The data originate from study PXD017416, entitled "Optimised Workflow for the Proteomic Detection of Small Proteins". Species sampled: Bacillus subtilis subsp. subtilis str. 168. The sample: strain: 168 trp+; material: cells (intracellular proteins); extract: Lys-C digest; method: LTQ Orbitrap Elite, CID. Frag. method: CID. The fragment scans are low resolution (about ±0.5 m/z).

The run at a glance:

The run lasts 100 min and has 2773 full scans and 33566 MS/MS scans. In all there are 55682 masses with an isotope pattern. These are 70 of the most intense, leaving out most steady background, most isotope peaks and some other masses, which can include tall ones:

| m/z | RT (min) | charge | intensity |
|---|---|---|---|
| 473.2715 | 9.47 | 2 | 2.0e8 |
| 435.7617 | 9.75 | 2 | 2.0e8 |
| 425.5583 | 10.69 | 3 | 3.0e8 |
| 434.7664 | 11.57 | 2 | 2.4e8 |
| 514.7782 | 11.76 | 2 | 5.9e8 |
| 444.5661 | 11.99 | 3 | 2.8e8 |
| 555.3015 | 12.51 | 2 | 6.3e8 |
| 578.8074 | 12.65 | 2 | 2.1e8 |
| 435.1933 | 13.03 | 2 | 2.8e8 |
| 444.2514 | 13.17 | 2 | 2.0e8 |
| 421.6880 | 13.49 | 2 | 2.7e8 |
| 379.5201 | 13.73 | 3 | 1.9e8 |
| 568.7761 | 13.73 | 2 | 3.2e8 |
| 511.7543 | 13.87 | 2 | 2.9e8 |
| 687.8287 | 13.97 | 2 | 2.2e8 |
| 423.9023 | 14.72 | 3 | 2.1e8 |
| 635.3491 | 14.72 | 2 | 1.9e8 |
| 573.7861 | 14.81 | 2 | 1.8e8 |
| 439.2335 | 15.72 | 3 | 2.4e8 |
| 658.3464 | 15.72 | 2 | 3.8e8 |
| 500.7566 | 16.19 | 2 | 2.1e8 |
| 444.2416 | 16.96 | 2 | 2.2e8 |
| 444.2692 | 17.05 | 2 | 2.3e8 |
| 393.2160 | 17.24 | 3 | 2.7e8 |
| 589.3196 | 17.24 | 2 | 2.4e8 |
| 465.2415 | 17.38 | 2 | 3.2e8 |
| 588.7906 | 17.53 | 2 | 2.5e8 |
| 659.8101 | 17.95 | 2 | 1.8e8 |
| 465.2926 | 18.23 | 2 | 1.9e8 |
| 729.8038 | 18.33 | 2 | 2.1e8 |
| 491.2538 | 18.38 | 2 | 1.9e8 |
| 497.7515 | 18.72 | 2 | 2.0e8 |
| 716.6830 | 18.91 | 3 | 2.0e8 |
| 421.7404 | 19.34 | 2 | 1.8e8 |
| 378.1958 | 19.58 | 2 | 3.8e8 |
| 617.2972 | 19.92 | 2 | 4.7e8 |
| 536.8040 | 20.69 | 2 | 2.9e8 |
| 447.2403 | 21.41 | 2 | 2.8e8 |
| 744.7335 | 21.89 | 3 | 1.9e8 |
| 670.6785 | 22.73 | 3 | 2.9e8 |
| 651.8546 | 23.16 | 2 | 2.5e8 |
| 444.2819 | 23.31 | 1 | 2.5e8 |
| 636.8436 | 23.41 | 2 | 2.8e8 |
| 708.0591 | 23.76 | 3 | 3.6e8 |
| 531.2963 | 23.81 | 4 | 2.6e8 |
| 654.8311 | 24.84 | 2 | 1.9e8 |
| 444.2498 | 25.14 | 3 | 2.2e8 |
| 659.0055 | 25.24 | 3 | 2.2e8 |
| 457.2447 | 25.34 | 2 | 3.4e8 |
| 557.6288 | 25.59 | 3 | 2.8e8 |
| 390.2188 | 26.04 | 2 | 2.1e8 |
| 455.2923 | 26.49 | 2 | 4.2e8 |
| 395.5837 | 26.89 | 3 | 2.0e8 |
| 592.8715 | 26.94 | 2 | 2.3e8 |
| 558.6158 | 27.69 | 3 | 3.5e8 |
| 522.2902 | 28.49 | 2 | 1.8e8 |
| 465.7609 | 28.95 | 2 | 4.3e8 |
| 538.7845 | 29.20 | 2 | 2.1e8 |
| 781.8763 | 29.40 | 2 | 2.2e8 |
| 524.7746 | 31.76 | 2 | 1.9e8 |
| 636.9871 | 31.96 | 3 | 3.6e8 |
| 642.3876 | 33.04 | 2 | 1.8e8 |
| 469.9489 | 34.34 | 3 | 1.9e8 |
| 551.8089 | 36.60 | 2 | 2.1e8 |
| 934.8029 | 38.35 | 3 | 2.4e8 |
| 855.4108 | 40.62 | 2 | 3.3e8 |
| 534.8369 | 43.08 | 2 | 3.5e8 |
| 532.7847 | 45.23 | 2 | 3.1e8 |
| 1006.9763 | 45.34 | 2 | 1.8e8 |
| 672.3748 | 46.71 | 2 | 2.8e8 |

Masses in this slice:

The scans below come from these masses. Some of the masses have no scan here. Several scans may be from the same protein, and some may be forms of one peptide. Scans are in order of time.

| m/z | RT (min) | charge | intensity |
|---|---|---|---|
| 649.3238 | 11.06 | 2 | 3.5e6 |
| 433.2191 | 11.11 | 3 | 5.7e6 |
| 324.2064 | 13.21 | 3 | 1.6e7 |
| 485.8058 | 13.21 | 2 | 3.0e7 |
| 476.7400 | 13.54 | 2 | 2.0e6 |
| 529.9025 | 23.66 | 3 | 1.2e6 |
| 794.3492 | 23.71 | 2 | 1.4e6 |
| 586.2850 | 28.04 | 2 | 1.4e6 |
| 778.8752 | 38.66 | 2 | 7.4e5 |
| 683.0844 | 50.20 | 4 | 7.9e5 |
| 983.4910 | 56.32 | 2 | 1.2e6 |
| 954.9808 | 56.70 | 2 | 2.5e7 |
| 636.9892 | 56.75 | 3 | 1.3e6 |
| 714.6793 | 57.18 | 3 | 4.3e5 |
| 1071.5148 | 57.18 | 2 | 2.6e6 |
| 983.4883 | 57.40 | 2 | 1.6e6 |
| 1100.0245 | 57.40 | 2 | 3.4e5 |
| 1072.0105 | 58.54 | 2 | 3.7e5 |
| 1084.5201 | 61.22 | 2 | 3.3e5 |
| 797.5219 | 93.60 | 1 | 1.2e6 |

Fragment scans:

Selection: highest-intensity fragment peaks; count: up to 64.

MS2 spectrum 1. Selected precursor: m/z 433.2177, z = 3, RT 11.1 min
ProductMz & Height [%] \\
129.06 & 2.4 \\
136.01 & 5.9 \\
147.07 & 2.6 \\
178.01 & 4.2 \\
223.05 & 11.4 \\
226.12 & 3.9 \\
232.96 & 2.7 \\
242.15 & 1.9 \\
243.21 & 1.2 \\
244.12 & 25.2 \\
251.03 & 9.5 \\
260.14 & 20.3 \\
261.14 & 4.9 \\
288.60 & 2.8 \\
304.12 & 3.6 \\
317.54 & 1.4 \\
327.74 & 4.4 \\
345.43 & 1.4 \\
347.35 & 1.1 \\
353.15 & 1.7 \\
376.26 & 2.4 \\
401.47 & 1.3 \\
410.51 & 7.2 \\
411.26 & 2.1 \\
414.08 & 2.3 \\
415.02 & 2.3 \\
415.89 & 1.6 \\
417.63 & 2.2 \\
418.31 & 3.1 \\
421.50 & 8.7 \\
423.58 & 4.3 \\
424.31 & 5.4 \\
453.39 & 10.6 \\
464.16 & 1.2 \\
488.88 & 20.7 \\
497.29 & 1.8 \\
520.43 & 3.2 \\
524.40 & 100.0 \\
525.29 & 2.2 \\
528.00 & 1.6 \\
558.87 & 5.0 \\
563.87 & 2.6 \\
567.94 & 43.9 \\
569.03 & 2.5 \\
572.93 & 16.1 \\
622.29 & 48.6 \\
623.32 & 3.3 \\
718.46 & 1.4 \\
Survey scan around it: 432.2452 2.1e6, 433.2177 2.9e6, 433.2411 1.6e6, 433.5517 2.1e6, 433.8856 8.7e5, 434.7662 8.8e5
Labelled peaks: y1 +K = 147.07; y7(2+) = 417.63; y8(2+) +A = 453.39; y9(2+) +A = 488.88; y10(2+) +A = 524.40; y11(2+) +S = 567.94; b2 +YS = 251.03; b8(2+) = 411.26; y1-H2O = 129.06; a2 = 223.05
Match: YSAAAEEVRSSK 0.99
From: Uncharacterized protein YfjA (yfjA, O31558)

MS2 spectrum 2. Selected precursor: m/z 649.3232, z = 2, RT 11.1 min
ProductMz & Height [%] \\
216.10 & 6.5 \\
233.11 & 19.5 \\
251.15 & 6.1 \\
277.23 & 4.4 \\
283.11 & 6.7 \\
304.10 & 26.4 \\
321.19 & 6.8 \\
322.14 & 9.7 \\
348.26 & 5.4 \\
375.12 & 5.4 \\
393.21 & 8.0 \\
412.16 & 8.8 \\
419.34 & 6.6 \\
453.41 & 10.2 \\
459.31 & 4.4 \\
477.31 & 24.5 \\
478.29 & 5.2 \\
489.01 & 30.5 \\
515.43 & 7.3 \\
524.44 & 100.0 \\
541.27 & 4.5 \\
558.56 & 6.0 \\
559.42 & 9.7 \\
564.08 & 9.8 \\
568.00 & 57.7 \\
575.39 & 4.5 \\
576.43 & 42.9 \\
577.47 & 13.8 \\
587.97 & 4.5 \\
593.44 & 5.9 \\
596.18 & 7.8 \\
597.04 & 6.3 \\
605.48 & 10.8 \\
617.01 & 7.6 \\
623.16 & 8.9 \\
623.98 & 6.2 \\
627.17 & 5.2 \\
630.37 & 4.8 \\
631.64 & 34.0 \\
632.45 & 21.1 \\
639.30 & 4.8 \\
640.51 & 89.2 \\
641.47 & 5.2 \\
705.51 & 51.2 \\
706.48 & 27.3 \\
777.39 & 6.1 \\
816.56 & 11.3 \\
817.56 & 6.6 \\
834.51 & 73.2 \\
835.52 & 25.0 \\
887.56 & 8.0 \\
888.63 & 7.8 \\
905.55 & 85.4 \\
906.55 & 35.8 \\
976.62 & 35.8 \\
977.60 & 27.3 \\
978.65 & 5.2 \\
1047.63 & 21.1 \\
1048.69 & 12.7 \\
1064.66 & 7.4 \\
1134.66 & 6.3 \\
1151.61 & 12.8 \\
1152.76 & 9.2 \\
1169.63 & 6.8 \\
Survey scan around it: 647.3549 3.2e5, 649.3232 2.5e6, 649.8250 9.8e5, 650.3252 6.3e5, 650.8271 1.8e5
The same neutral mass as scan 1, in a different charge state and at about the same time. The peaks in common include scan 1's b2, y8(2+), y9(2+), y10(2+) and y11(2+).
Labelled peaks: y3 +SSK = 321.19; y4 +R = 477.31; y5 +V = 576.43; y6 +E = 705.51; y7 +E = 834.51; y8 +A = 905.55; y8(2+) = 453.41; y9 +A = 976.62; y9(2+) = 489.01; y10 +A = 1047.63; y10(2+) = 524.44; y11(2+) +S = 568.00; b2 +YS = 251.15; b3 +A = 322.14; b4 +A = 393.21; b6 +AE = 593.44; b10 = 1064.66; b11 +S = 1151.61; y4-H2O = 459.31; y5-NH3 = 559.42; y7-H2O = 816.56; y8-H2O = 887.56; b2-H2O = 233.11; b4-H2O = 375.12; b6-H2O = 575.39; b3-H2O or y3-NH3 = 304.10; p-H2O(2+) = 640.51; y4 M+1 = 478.29; y5 M+1 = 577.47; y6 M+1 = 706.48; y7 M+1 = 835.52; y8 M+1 = 906.55; y10 M+1 = 1048.69; b11 M+1 = 1152.76
Match: YSAAAEEVRSSK 0.99
From: Uncharacterized protein YfjA (yfjA, O31558)

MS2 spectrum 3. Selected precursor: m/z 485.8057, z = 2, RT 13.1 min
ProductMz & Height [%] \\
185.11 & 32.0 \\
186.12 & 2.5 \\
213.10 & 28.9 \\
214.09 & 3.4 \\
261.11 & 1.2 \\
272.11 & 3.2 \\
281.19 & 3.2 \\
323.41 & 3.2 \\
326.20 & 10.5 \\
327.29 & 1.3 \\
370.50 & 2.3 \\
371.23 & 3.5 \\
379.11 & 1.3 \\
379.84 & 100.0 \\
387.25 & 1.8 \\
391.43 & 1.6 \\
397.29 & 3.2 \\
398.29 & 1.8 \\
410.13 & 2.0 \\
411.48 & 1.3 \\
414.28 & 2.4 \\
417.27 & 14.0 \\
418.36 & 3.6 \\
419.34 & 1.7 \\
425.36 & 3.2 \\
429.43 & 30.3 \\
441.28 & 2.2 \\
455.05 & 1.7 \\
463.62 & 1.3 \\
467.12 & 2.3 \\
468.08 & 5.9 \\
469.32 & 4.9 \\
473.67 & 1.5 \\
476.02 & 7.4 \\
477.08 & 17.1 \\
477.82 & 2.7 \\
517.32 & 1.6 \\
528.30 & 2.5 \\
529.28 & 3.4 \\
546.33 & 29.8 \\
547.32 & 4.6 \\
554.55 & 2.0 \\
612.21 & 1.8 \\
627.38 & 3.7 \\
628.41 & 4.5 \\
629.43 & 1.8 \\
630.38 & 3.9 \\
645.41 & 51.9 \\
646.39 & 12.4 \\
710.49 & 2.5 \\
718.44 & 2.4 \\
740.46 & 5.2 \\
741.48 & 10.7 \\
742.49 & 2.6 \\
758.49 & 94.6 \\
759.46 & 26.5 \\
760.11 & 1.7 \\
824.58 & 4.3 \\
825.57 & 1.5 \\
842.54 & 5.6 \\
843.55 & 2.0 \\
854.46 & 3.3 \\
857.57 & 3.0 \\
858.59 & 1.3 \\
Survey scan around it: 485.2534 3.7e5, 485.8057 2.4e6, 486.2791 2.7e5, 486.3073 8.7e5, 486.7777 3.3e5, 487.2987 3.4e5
Labelled peaks: y3 +RNK = 417.27; y4 +E = 546.33; y5 +V = 645.41; y6 +I = 758.49; y6(2+) = 379.84; y7 +V = 857.57; y7(2+) = 429.43; b2 +IV = 213.10; b3 +I = 326.20; b4 +V = 425.36; b6 +ER = 710.49; b7 +N = 824.58; y4-H2O = 528.30; y4-NH3 = 529.28; y5-H2O = 627.38; y5-NH3 = 628.41; y6-H2O = 740.46; y6-NH3 = 741.48; a2 = 185.11; p-H2O(2+) = 477.08; y3 M+1 = 418.36; y4 M+1 = 547.32; y5-NH3 M+1 = 629.43; y5 M+1 = 646.39; y6-NH3 M+1 = 742.49; y6 M+1 = 759.46; b7 M+1 = 825.57; y7 M+1 = 858.59
Match: IVIVERNK 0.99
From: Sulfur carrier protein ThiS (thiS, O31617)

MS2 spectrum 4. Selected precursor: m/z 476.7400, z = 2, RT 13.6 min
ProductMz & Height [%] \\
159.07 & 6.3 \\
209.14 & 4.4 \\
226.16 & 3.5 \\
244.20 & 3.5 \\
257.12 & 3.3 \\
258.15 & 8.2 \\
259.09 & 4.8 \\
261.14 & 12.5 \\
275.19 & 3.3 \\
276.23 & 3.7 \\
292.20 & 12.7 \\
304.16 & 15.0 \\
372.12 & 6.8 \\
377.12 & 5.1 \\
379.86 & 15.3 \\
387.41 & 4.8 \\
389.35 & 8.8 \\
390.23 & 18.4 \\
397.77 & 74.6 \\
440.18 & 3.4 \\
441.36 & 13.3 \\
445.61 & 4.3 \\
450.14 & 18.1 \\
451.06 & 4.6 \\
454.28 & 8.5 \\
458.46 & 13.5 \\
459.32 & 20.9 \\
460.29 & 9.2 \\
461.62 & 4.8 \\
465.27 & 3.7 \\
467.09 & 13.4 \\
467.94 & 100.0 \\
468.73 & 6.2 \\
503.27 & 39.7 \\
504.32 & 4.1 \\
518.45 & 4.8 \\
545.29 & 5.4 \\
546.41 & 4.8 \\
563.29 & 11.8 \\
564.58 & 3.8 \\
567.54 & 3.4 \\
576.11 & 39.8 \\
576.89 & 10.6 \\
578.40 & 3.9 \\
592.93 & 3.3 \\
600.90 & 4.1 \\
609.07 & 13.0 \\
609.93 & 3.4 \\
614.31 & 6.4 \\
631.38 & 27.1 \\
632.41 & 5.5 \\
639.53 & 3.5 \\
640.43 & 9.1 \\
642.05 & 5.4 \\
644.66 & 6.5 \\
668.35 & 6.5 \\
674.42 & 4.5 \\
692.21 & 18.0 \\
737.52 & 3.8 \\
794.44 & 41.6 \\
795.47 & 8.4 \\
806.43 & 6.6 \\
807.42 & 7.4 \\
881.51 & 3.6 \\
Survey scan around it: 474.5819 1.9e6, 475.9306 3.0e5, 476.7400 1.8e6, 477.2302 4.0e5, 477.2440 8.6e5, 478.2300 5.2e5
Labelled peaks: y2 +NK = 261.14; y3 +E = 390.23; y4 +L = 503.27; y5 +Q = 631.38; y6 +Y = 794.44; y6(2+) = 397.77; y7 +S = 881.51; y7(2+) = 441.36; b2 +AS = 159.07; b4 +YQ = 450.14; b5 +L = 563.29; b6 +E = 692.21; b7 +N = 806.43; y2-NH3 = 244.20; y3-H2O = 372.12; y5-NH3 = 614.31; b3-H2O = 304.16; b5-H2O = 545.29; p-H2O(2+) = 467.94; b4 M+1 = 451.06; y4 M+1 = 504.32; y5 M+1 = 632.41; y6 M+1 = 795.47
Match: ASYQLENK 0.99
From: Sulfur carrier protein ThiS (thiS, O31617)

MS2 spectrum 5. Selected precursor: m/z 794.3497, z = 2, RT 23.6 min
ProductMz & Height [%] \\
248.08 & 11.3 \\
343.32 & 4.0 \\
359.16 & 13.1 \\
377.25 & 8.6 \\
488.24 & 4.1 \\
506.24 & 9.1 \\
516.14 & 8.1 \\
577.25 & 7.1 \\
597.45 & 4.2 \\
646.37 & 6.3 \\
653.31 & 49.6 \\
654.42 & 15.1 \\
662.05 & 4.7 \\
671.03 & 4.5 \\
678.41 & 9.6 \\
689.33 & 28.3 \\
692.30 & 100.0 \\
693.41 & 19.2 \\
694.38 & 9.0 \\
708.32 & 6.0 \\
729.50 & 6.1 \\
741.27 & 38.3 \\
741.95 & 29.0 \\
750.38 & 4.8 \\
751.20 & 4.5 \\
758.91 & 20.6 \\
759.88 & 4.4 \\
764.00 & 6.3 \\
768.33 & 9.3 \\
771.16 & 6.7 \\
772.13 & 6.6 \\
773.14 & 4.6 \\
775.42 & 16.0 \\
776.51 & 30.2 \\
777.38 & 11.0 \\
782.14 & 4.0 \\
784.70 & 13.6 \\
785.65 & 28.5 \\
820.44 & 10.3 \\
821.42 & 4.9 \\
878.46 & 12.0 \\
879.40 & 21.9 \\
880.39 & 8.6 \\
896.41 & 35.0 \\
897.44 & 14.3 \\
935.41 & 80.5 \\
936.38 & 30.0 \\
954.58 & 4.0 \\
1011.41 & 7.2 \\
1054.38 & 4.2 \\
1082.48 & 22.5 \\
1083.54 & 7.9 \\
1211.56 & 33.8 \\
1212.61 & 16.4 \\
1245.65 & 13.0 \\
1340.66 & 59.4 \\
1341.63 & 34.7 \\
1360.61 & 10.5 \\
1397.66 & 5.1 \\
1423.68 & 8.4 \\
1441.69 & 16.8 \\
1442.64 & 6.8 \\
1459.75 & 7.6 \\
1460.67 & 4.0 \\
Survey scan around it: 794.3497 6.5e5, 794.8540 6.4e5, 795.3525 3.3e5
Labelled peaks: y2 +TK = 248.08; y3 +E = 377.25; y4 +E = 506.24; y5 +F = 653.31; y6 +D = 768.33; y7 +Q = 896.41; y8 +D = 1011.41; y10 +SF = 1245.65; y11 +D = 1360.61; y12(2+) +R = 758.91; b3 +ARD = 343.32; b5 +SF = 577.25; b6 +D = 692.30; b7 +Q = 820.44; b8 +D = 935.41; b9 +F = 1082.48; b10 +E = 1211.56; b11 +E = 1340.66; b12 +T = 1441.69; y3-H2O = 359.16; y4-H2O = 488.24; y6-H2O = 750.38; y7-H2O = 878.46; y7-NH3 = 879.40; b12-H2O = 1423.68; p-H2O(2+) = 785.65; y5 M+1 = 654.42; b6 M+1 = 693.41; b7 M+1 = 821.42; y7-NH3 M+1 = 880.39; y7 M+1 = 897.44; b8 M+1 = 936.38; b9 M+1 = 1083.54; b10 M+1 = 1212.61; b11 M+1 = 1341.63; b12 M+1 = 1442.64
Match: ARDSFDQDFEETK 0.99
From: Uncharacterized protein YfjA (yfjA, O31558)

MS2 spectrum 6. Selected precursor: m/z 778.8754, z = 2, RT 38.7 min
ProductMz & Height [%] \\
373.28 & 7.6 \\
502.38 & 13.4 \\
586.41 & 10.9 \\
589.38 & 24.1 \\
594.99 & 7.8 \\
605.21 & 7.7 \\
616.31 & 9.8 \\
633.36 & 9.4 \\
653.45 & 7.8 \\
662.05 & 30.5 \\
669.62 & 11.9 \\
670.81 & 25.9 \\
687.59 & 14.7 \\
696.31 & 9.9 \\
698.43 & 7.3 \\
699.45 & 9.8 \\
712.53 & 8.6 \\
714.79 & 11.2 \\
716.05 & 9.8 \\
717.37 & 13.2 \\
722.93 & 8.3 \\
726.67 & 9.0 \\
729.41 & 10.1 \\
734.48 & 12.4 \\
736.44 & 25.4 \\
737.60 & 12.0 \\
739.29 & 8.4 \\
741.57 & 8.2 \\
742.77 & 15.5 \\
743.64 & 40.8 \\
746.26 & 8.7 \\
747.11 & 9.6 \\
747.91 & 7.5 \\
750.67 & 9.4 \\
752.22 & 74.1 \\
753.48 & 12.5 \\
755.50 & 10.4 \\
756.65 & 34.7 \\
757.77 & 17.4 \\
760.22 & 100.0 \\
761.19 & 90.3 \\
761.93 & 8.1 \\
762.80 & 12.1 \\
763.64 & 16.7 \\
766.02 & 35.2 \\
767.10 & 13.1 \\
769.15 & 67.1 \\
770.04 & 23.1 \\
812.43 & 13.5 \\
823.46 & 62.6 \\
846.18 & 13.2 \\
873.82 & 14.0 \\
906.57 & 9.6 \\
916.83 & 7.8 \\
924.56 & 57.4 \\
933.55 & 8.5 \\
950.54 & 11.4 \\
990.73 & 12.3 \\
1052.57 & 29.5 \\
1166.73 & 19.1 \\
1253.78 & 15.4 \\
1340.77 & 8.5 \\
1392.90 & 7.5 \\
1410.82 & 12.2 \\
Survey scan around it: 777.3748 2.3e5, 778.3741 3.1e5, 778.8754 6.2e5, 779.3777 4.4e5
Labelled peaks: y3 +LLK = 373.28; y4 +E = 502.38; y5 +S = 589.38; y6 +F = 736.44; y7 +S = 823.46; y8 +T = 924.56; y9 +Q = 1052.57; y10 +N = 1166.73; y11 +S = 1253.78; y12 +S = 1340.77; y12(2+) = 670.81; b6 = 633.36; b7 +T = 734.48; b13 = 1410.82; y8-H2O = 906.57; y12-H2O(2+) = 662.05; b6-NH3 = 616.31; b7-NH3 = 717.37; a6 = 605.21; y6 M+1 = 737.60
Match: TDSSNQTSFSELLK 0.99
From: Flagellar hook-basal body complex protein FliE (fliE, P24502)

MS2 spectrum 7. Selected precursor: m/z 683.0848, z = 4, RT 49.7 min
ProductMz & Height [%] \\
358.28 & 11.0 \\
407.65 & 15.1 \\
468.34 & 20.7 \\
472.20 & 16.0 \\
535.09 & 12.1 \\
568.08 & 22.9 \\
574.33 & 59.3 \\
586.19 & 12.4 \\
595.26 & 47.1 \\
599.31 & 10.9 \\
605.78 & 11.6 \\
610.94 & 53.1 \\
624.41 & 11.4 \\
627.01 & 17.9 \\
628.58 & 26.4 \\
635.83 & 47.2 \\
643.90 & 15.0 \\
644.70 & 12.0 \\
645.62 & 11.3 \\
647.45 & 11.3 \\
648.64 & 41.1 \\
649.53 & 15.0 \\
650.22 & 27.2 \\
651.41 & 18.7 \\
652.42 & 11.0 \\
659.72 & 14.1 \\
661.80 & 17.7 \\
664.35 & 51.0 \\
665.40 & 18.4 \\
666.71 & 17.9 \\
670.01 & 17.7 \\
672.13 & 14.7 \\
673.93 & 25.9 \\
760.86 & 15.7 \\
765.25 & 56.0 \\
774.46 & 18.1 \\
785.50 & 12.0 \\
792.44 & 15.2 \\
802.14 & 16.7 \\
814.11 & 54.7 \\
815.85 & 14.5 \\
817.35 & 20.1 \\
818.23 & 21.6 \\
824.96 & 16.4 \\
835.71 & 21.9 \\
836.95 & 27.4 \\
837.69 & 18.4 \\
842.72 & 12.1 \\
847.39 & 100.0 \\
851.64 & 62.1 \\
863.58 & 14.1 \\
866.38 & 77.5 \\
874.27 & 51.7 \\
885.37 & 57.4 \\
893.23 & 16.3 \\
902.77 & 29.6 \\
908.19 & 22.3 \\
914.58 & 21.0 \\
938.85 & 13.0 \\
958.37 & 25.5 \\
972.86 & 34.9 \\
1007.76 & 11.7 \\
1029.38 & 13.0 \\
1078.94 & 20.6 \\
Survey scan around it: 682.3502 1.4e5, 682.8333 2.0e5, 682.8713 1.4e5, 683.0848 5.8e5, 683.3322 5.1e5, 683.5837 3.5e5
Labelled peaks: y8 = 785.50; y9 +E = 914.58; y15(2+) = 836.95; y18(2+) +VEL = 1007.76; b4 = 586.19; b5(2+) +E = 358.28; b7(2+) +VE = 472.20; b12(2+) = 802.14; b13(2+) +V = 851.64; b14(2+) +I = 908.19; b15(2+) +E = 972.86; b15(3+) = 648.64; b18(3+) +IVH = 765.25; b20(3+) +FV = 847.39; b21(3+) +G = 866.38; b22(3+) +G = 885.37; y18(3+) or y7 = 672.13; b19(3+) or b6 = 814.11
Match: ERYHEVELC(+57.02)DRDVIEIVHFVGGG as its M+1 isotope 0.99
From: Sulfur carrier protein ThiS (thiS, O31617)

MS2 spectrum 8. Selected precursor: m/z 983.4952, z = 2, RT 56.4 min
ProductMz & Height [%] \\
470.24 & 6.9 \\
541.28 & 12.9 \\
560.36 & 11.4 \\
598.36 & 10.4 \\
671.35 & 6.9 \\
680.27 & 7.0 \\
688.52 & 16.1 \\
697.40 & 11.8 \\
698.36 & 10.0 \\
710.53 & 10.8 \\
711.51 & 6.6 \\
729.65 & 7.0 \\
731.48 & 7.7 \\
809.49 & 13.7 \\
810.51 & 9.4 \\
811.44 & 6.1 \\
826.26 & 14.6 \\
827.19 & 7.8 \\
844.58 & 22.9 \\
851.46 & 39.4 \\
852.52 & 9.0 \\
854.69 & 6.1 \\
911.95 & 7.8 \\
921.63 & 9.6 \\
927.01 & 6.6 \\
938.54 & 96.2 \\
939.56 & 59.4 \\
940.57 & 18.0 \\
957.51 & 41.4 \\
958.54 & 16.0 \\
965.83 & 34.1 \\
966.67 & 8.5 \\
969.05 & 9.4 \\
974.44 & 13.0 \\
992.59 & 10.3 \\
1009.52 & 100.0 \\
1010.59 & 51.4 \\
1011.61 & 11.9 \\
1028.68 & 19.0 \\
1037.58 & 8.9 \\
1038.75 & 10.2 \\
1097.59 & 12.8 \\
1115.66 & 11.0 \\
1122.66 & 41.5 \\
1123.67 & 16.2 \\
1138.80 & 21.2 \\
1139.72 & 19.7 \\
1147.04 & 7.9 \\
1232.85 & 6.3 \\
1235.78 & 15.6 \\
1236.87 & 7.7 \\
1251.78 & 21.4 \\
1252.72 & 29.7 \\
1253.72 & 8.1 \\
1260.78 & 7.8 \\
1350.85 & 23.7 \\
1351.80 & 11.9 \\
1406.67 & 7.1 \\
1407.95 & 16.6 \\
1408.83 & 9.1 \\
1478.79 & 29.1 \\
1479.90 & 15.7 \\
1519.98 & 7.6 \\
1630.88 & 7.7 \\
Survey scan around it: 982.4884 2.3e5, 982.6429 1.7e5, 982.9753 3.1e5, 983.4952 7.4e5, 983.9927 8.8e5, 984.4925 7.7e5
Labelled peaks: y4 = 560.36; y5 +Q = 688.52; y6 +Y = 851.46; y7 +S = 938.54; y8 +A = 1009.52; y9 +L = 1122.66; y10 +L = 1235.78; y11 +D = 1350.85; y12 +Q = 1478.79; b7 = 731.48; b8 +L = 844.58; b9 +L = 957.51; b10 +A = 1028.68; b11 +S = 1115.66; b13 +YQ = 1406.67; b14 +L = 1519.98; y5-NH3 = 671.35; y8-NH3 = 992.59; b5-H2O = 470.24; b6-H2O = 598.36; b11-H2O = 1097.59; b12-H2O = 1260.78; p-H2O(2+) = 974.44; y6 M+1 = 852.52; y7 M+1 = 939.56; b9 M+1 = 958.54; y8 M+1 = 1010.59; y9 M+1 = 1123.67; y10 M+1 = 1236.87; y11 M+1 = 1351.80; y12 M+1 = 1479.90
Match: DTGTIQDLLASYQLE(+57.02)NK 0.65
From: Sulfur carrier protein ThiS (thiS, O31617), if the peptide is right

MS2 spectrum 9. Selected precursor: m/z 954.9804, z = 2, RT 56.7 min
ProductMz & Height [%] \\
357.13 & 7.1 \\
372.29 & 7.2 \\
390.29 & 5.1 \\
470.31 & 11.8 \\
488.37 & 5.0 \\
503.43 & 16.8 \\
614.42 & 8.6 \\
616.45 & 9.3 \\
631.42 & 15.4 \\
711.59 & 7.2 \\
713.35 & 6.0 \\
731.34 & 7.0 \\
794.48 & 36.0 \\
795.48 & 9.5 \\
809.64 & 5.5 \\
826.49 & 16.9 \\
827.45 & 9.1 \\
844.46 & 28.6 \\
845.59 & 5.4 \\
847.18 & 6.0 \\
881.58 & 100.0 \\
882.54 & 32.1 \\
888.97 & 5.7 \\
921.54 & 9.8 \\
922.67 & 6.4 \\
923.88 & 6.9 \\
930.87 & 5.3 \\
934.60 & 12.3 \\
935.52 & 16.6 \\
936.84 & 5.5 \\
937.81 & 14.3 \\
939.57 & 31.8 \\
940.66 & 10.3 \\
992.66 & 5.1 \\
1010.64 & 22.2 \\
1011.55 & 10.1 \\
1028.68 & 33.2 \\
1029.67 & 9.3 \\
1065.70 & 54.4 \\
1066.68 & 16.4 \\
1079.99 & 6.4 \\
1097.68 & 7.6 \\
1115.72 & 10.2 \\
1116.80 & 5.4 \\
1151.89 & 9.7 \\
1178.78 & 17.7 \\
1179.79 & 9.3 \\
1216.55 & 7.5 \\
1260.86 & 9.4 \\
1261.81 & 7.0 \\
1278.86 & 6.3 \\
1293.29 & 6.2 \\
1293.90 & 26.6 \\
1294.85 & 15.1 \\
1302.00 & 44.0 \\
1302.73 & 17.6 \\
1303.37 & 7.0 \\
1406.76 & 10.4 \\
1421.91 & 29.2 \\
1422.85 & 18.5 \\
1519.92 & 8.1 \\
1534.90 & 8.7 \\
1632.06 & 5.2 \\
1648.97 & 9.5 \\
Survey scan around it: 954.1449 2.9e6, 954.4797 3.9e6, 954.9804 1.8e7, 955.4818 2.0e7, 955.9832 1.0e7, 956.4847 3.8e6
Relative to scan 4, this peptide measures about 956.48 Da heavier. Shared peaks include that scan's y3, y4, y5, y6 and y7. Shifted by that mass: that scan's b2 to 1115.72 (b11 here), b4 to 1406.76 (b13 here), b5 to 1519.92 (b14 here), b6 to 1648.97 (b15 here).
Labelled peaks: y3 +ENK = 390.29; y4 +L = 503.43; y5 +Q = 631.42; y6 +Y = 794.48; y7 +S = 881.58; y9 +LA = 1065.70; y10 +L = 1178.78; y11 +D = 1293.90; y12 +Q = 1421.91; y12(2+) = 711.59; y13 +I = 1534.90; y15(2+) +GT = 847.18; b5 = 488.37; b6 +Q = 616.45; b7 +D = 731.34; b8 +L = 844.46; b10 +LA = 1028.68; b11 +S = 1115.72; b12 +Y = 1278.86; b13 +Q = 1406.76; b14 +L = 1519.92; b15 +E = 1648.97; y3-H2O = 372.29; y5-NH3 = 614.42; y8-H2O = 934.60; y8-NH3 = 935.52; y14-H2O(2+) = 809.64; b4-H2O = 357.13; b5-H2O = 470.31; b7-H2O = 713.35; b8-H2O = 826.49; b9-H2O = 939.57; b10-H2O = 1010.64; b11-H2O = 1097.68; y6 M+1 = 795.48; b8-H2O M+1 = 827.45; b8 M+1 = 845.59; y7 M+1 = 882.54; b9-H2O M+1 = 940.66; b10-H2O M+1 = 1011.55; b10 M+1 = 1029.67; y9 M+1 = 1066.68; b11 M+1 = 1116.80; y10 M+1 = 1179.79; y11 M+1 = 1294.85; y12 M+1 = 1422.85
Match: DTGTIQDLLASYQLENK 0.99
From: Sulfur carrier protein ThiS (thiS, O31617)

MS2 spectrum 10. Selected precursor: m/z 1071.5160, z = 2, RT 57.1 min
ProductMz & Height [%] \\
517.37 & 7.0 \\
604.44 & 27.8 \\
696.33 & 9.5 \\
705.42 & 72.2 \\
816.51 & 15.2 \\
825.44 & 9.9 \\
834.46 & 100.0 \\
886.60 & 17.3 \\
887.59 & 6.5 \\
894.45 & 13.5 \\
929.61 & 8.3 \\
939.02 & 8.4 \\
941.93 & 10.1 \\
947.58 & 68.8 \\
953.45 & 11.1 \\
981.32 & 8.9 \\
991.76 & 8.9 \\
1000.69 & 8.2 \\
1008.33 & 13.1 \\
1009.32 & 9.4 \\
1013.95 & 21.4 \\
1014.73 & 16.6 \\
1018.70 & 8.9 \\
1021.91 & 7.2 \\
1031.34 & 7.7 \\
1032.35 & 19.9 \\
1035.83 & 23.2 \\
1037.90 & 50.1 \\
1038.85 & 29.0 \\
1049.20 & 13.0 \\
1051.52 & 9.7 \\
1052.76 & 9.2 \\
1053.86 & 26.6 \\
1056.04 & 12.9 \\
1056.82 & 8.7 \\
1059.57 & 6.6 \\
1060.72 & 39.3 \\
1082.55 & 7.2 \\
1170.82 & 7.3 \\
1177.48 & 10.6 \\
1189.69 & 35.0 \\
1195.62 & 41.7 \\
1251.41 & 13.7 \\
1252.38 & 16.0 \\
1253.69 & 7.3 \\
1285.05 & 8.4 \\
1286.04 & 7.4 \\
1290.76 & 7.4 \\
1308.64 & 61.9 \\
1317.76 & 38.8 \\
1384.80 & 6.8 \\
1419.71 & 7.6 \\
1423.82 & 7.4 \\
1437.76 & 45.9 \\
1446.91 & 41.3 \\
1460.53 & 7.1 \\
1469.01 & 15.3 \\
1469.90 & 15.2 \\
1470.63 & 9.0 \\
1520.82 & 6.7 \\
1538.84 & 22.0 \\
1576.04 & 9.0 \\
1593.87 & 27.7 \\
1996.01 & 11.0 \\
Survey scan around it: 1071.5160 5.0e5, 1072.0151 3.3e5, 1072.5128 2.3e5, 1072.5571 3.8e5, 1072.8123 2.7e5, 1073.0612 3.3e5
Labelled peaks: y4 = 517.37; y5 +S = 604.44; y6 +T = 705.42; y7 +E = 834.46; y8 +L = 947.58; y9 +L = 1060.72; y10 +E = 1189.69; y11 +Q = 1317.76; y12 +E = 1446.91; y13 +F = 1593.87; y16(2+) +YDQ = 1000.69; b6 = 696.33; b7 +E = 825.44; b8 +Q = 953.45; b9 +E = 1082.55; b10 +L = 1195.62; b11 +L = 1308.64; b12 +E = 1437.76; b13 +T = 1538.84; b17 = 1996.01; y7-H2O = 816.51; y8-H2O = 929.61; y16-H2O(2+) = 991.76; b11-H2O = 1290.76; b12-H2O = 1419.71; b13-H2O = 1520.82
Match: AAYDQFEQELLETSQELK 0.99
From: Uncharacterized protein YfjA (yfjA, O31558)

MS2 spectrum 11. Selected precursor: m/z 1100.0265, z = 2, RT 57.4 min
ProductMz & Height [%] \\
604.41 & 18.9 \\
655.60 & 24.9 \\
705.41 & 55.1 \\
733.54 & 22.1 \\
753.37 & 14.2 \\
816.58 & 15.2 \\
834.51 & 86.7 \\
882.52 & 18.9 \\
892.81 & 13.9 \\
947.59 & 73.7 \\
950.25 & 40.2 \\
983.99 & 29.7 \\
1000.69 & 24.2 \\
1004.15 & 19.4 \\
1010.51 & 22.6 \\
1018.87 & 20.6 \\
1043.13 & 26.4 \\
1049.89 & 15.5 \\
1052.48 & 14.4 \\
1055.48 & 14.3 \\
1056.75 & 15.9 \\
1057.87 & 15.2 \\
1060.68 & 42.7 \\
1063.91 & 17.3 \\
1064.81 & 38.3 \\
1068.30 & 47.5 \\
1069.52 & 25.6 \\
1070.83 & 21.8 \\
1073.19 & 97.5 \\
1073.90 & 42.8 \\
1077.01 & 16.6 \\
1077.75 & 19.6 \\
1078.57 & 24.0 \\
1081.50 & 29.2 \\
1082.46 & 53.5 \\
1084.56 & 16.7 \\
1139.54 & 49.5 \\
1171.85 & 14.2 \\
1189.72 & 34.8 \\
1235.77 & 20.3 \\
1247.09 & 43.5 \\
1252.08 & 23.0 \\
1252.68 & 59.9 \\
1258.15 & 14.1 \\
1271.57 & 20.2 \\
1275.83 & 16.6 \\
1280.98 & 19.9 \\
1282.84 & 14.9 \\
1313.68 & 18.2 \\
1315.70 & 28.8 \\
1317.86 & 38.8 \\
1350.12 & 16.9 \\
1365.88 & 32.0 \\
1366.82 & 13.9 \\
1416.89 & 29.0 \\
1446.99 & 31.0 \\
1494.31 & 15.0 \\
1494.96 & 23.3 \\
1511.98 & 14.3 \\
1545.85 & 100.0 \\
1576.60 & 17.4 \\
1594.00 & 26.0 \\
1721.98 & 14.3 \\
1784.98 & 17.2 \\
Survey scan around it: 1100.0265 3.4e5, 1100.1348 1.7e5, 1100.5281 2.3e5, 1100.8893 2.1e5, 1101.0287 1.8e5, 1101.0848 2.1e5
Labelled peaks: y5 = 604.41; y6 +T = 705.41; y7 +E = 834.51; y8 +L = 947.59; y9 +L = 1060.68; y10 +E = 1189.72; y11 +Q = 1317.86; y12 +E = 1446.99; y13 +F = 1594.00; y14 +Q = 1721.98; y16(2+) +YD = 1000.69; b6 = 753.37; b7 +E = 882.52; b8 +Q = 1010.51; b9 +E = 1139.54; b10 +L = 1252.68; y7-H2O = 816.58
Match: (+57.02)-AAYDQFEQELLETSQELK 0.45; alternatively AAYD(+57.02)QFEQELLETSQELK 0.20
From: Uncharacterized protein YfjA (yfjA, O31558), if the peptide is right

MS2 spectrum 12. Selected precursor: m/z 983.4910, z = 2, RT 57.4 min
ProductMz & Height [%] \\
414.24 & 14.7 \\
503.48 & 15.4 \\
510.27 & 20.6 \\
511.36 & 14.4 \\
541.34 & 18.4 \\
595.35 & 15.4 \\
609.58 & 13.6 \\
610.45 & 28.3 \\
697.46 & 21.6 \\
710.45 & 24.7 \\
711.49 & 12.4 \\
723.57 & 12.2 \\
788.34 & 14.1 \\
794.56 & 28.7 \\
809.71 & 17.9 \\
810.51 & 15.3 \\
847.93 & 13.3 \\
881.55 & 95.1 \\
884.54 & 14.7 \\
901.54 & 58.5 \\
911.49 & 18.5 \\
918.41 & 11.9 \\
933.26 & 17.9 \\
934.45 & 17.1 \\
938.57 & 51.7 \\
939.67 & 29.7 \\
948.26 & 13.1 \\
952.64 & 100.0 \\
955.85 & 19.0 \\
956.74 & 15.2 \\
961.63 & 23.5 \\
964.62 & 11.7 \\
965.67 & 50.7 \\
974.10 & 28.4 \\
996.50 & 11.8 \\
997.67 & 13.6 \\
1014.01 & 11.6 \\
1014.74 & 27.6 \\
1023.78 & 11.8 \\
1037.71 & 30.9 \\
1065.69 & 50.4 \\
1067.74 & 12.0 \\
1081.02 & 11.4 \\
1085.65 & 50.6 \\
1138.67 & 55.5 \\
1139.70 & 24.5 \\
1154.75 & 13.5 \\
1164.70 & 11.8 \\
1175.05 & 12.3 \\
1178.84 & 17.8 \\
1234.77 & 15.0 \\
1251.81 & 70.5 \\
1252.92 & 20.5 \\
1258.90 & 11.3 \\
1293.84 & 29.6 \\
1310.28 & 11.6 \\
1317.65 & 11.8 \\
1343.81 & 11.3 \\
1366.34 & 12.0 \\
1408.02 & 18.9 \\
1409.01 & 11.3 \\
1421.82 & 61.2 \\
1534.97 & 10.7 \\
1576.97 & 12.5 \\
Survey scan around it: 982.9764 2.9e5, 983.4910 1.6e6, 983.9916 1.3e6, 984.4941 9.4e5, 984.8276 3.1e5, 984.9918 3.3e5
Labelled peaks: y4 = 503.48; y6 +YQ = 794.56; y7 +S = 881.55; y8 +A = 952.64; y9 +L = 1065.69; y10 +L = 1178.84; y11 +D = 1293.84; y12 +Q = 1421.82; y13 +I = 1534.97; b7 = 788.34; b8 +L = 901.54; b9 +L = 1014.74; b10 +A = 1085.65; b14 = 1576.97; b4-H2O = 414.24; b8-NH3 = 884.54; b9-NH3 = 997.67; b10-H2O = 1067.74; b11-H2O = 1154.75; b12-H2O = 1317.65
Match: (+57.02)-DTGTIQDLLASYQLENK 0.40; alternatively D(+57.02)TGTIQDLLASYQLENK 0.25
From: Sulfur carrier protein ThiS (thiS, O31617), if the peptide is right

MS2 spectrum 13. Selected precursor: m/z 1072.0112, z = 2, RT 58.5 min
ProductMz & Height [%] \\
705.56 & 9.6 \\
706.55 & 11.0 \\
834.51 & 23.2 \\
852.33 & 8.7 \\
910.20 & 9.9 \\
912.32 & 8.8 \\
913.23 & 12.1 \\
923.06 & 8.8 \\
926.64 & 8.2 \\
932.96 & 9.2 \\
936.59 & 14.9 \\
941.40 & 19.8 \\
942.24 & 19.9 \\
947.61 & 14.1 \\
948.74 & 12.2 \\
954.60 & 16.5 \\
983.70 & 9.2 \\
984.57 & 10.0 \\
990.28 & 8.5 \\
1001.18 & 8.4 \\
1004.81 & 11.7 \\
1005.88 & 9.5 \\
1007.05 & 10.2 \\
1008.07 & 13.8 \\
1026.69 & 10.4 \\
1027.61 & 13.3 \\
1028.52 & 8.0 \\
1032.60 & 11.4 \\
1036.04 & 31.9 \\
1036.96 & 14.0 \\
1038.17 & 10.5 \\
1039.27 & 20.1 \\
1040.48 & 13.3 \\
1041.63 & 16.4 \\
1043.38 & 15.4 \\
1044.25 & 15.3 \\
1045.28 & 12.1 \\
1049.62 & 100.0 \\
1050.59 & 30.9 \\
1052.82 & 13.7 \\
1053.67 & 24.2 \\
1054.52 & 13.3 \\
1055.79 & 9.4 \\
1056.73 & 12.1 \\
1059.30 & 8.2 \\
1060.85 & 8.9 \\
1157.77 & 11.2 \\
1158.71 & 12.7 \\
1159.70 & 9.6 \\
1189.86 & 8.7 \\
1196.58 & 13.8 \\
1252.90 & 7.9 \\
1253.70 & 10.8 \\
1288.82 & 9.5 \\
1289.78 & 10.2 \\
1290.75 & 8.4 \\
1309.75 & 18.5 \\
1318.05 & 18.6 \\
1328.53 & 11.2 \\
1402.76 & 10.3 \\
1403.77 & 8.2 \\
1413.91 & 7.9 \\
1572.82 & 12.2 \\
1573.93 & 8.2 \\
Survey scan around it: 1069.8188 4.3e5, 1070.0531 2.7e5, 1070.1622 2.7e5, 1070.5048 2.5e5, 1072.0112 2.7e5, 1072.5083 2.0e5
Against scan 10, this peptide measures about 0.99 Da heavier. Shared peaks include scan 10's y6, y7, y8, y10 and y16(2+).
Labelled peaks: y6 = 705.56; y7 +E = 834.51; y8 +L = 947.61; y10 +EL = 1189.86; y16(2+) = 1001.18; b8 = 954.60; b10 +EL = 1196.58; b11 +L = 1309.75
Match: AAYDQ(+0.98)FEQELLETSQELK 0.65; alternatively AAYDQFEQ(+0.98)ELLETSQELK 0.10
From: Uncharacterized protein YfjA (yfjA, O31558), if the peptide is right

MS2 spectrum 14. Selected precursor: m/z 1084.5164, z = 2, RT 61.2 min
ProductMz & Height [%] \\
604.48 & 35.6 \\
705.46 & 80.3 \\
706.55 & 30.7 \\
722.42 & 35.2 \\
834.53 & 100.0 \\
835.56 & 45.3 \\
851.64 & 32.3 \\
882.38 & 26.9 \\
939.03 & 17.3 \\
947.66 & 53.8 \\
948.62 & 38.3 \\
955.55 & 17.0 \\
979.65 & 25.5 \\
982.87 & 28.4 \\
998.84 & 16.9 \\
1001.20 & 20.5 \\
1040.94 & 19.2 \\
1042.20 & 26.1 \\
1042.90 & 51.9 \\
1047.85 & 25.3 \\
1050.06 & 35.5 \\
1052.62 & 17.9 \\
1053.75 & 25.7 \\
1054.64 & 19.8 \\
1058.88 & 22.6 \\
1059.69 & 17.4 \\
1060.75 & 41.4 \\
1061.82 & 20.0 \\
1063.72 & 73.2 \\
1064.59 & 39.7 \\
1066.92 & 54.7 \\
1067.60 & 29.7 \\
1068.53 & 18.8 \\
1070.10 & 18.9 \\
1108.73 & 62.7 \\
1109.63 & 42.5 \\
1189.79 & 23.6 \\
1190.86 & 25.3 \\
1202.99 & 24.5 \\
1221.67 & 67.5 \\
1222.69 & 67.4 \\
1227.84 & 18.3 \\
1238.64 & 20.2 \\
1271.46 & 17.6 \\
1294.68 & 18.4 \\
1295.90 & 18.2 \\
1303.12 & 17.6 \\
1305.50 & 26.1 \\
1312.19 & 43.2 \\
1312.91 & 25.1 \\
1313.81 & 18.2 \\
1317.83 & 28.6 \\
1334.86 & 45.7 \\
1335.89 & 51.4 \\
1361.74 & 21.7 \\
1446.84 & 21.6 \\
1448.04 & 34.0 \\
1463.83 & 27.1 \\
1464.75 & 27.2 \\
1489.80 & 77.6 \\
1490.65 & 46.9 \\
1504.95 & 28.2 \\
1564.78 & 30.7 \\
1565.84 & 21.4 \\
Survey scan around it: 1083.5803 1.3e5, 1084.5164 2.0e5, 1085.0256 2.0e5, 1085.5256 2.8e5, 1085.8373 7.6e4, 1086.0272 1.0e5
Labelled peaks: y5 = 604.48; y7 +ET = 834.53; y8 +L = 947.66; y9 +L = 1060.75; y10 +E = 1189.79; y11 +Q = 1317.83; y12 +E = 1446.84; b6 = 722.42; b7 +E = 851.64; b8 +Q = 979.65; b9 +E = 1108.73; b10 +L = 1221.67; b11 +L = 1334.86; b12 +E = 1463.83; b13 +T = 1564.78; y6 or b6-NH3 = 705.46; y7 M+1 = 835.56; y8 M+1 = 948.62; y9 M+1 = 1061.82; b9 M+1 = 1109.63; b12 M+1 = 1464.75; b13 M+1 = 1565.84
Match: (+26.02)-AAYDQFEQELLETSQELK 0.40
From: Uncharacterized protein YfjA (yfjA, O31558), if the peptide is right

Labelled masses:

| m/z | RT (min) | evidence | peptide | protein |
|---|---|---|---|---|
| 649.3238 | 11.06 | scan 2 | YSAAAEEVRSSK | yfjA |
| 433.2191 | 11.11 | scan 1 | YSAAAEEVRSSK | yfjA |
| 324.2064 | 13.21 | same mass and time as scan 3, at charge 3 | IVIVERNK | thiS |
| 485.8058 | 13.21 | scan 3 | IVIVERNK | thiS |
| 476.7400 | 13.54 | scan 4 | ASYQLENK | thiS |
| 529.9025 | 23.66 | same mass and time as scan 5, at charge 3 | ARDSFDQDFEETK | yfjA |
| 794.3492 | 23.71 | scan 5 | ARDSFDQDFEETK | yfjA |
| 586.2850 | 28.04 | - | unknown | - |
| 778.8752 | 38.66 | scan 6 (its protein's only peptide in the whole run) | TDSSNQTSFSELLK | fliE (rests on one peptide) |
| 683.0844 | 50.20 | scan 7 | ERYHEVELC(+57.02)DRDVIEIVHFVGGG as its M+1 isotope | thiS |
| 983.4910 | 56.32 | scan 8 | DTGTIQDLLASYQLE(+57.02)NK (uncertain) | thiS, if the peptide is right |
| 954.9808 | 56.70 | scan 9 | DTGTIQDLLASYQLENK | thiS |
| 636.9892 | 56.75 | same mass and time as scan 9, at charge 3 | DTGTIQDLLASYQLENK | thiS |
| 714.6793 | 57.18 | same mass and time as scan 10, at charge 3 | AAYDQFEQELLETSQELK | yfjA |
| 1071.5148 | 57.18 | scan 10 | AAYDQFEQELLETSQELK | yfjA |
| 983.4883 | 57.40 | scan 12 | (+57.02)-DTGTIQDLLASYQLENK (only a guess) | thiS, if the peptide is right |
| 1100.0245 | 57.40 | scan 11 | (+57.02)-AAYDQFEQELLETSQELK (only a guess) | yfjA, if the peptide is right |
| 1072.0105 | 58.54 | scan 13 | AAYDQ(+0.98)FEQELLETSQELK (uncertain) | yfjA, if the peptide is right |
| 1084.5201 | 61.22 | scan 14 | (+26.02)-AAYDQFEQELLETSQELK (only a guess) | yfjA, if the peptide is right |
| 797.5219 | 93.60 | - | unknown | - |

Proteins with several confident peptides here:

- Scans 1, 2, 5 and 10: 3 peptides of Uncharacterized protein YfjA (yfjA, O31558). These scans cover residues 13-24 and 42-72 of its 104 residues. Scans 11, 13 and 14 may belong here too.
- Scans 3, 4, 7 and 9: 4 peptides of Sulfur carrier protein ThiS (thiS, O31617). These scans cover residues 14-38 and 44-66 of its 66 residues. Scans 8 and 12 may belong here too.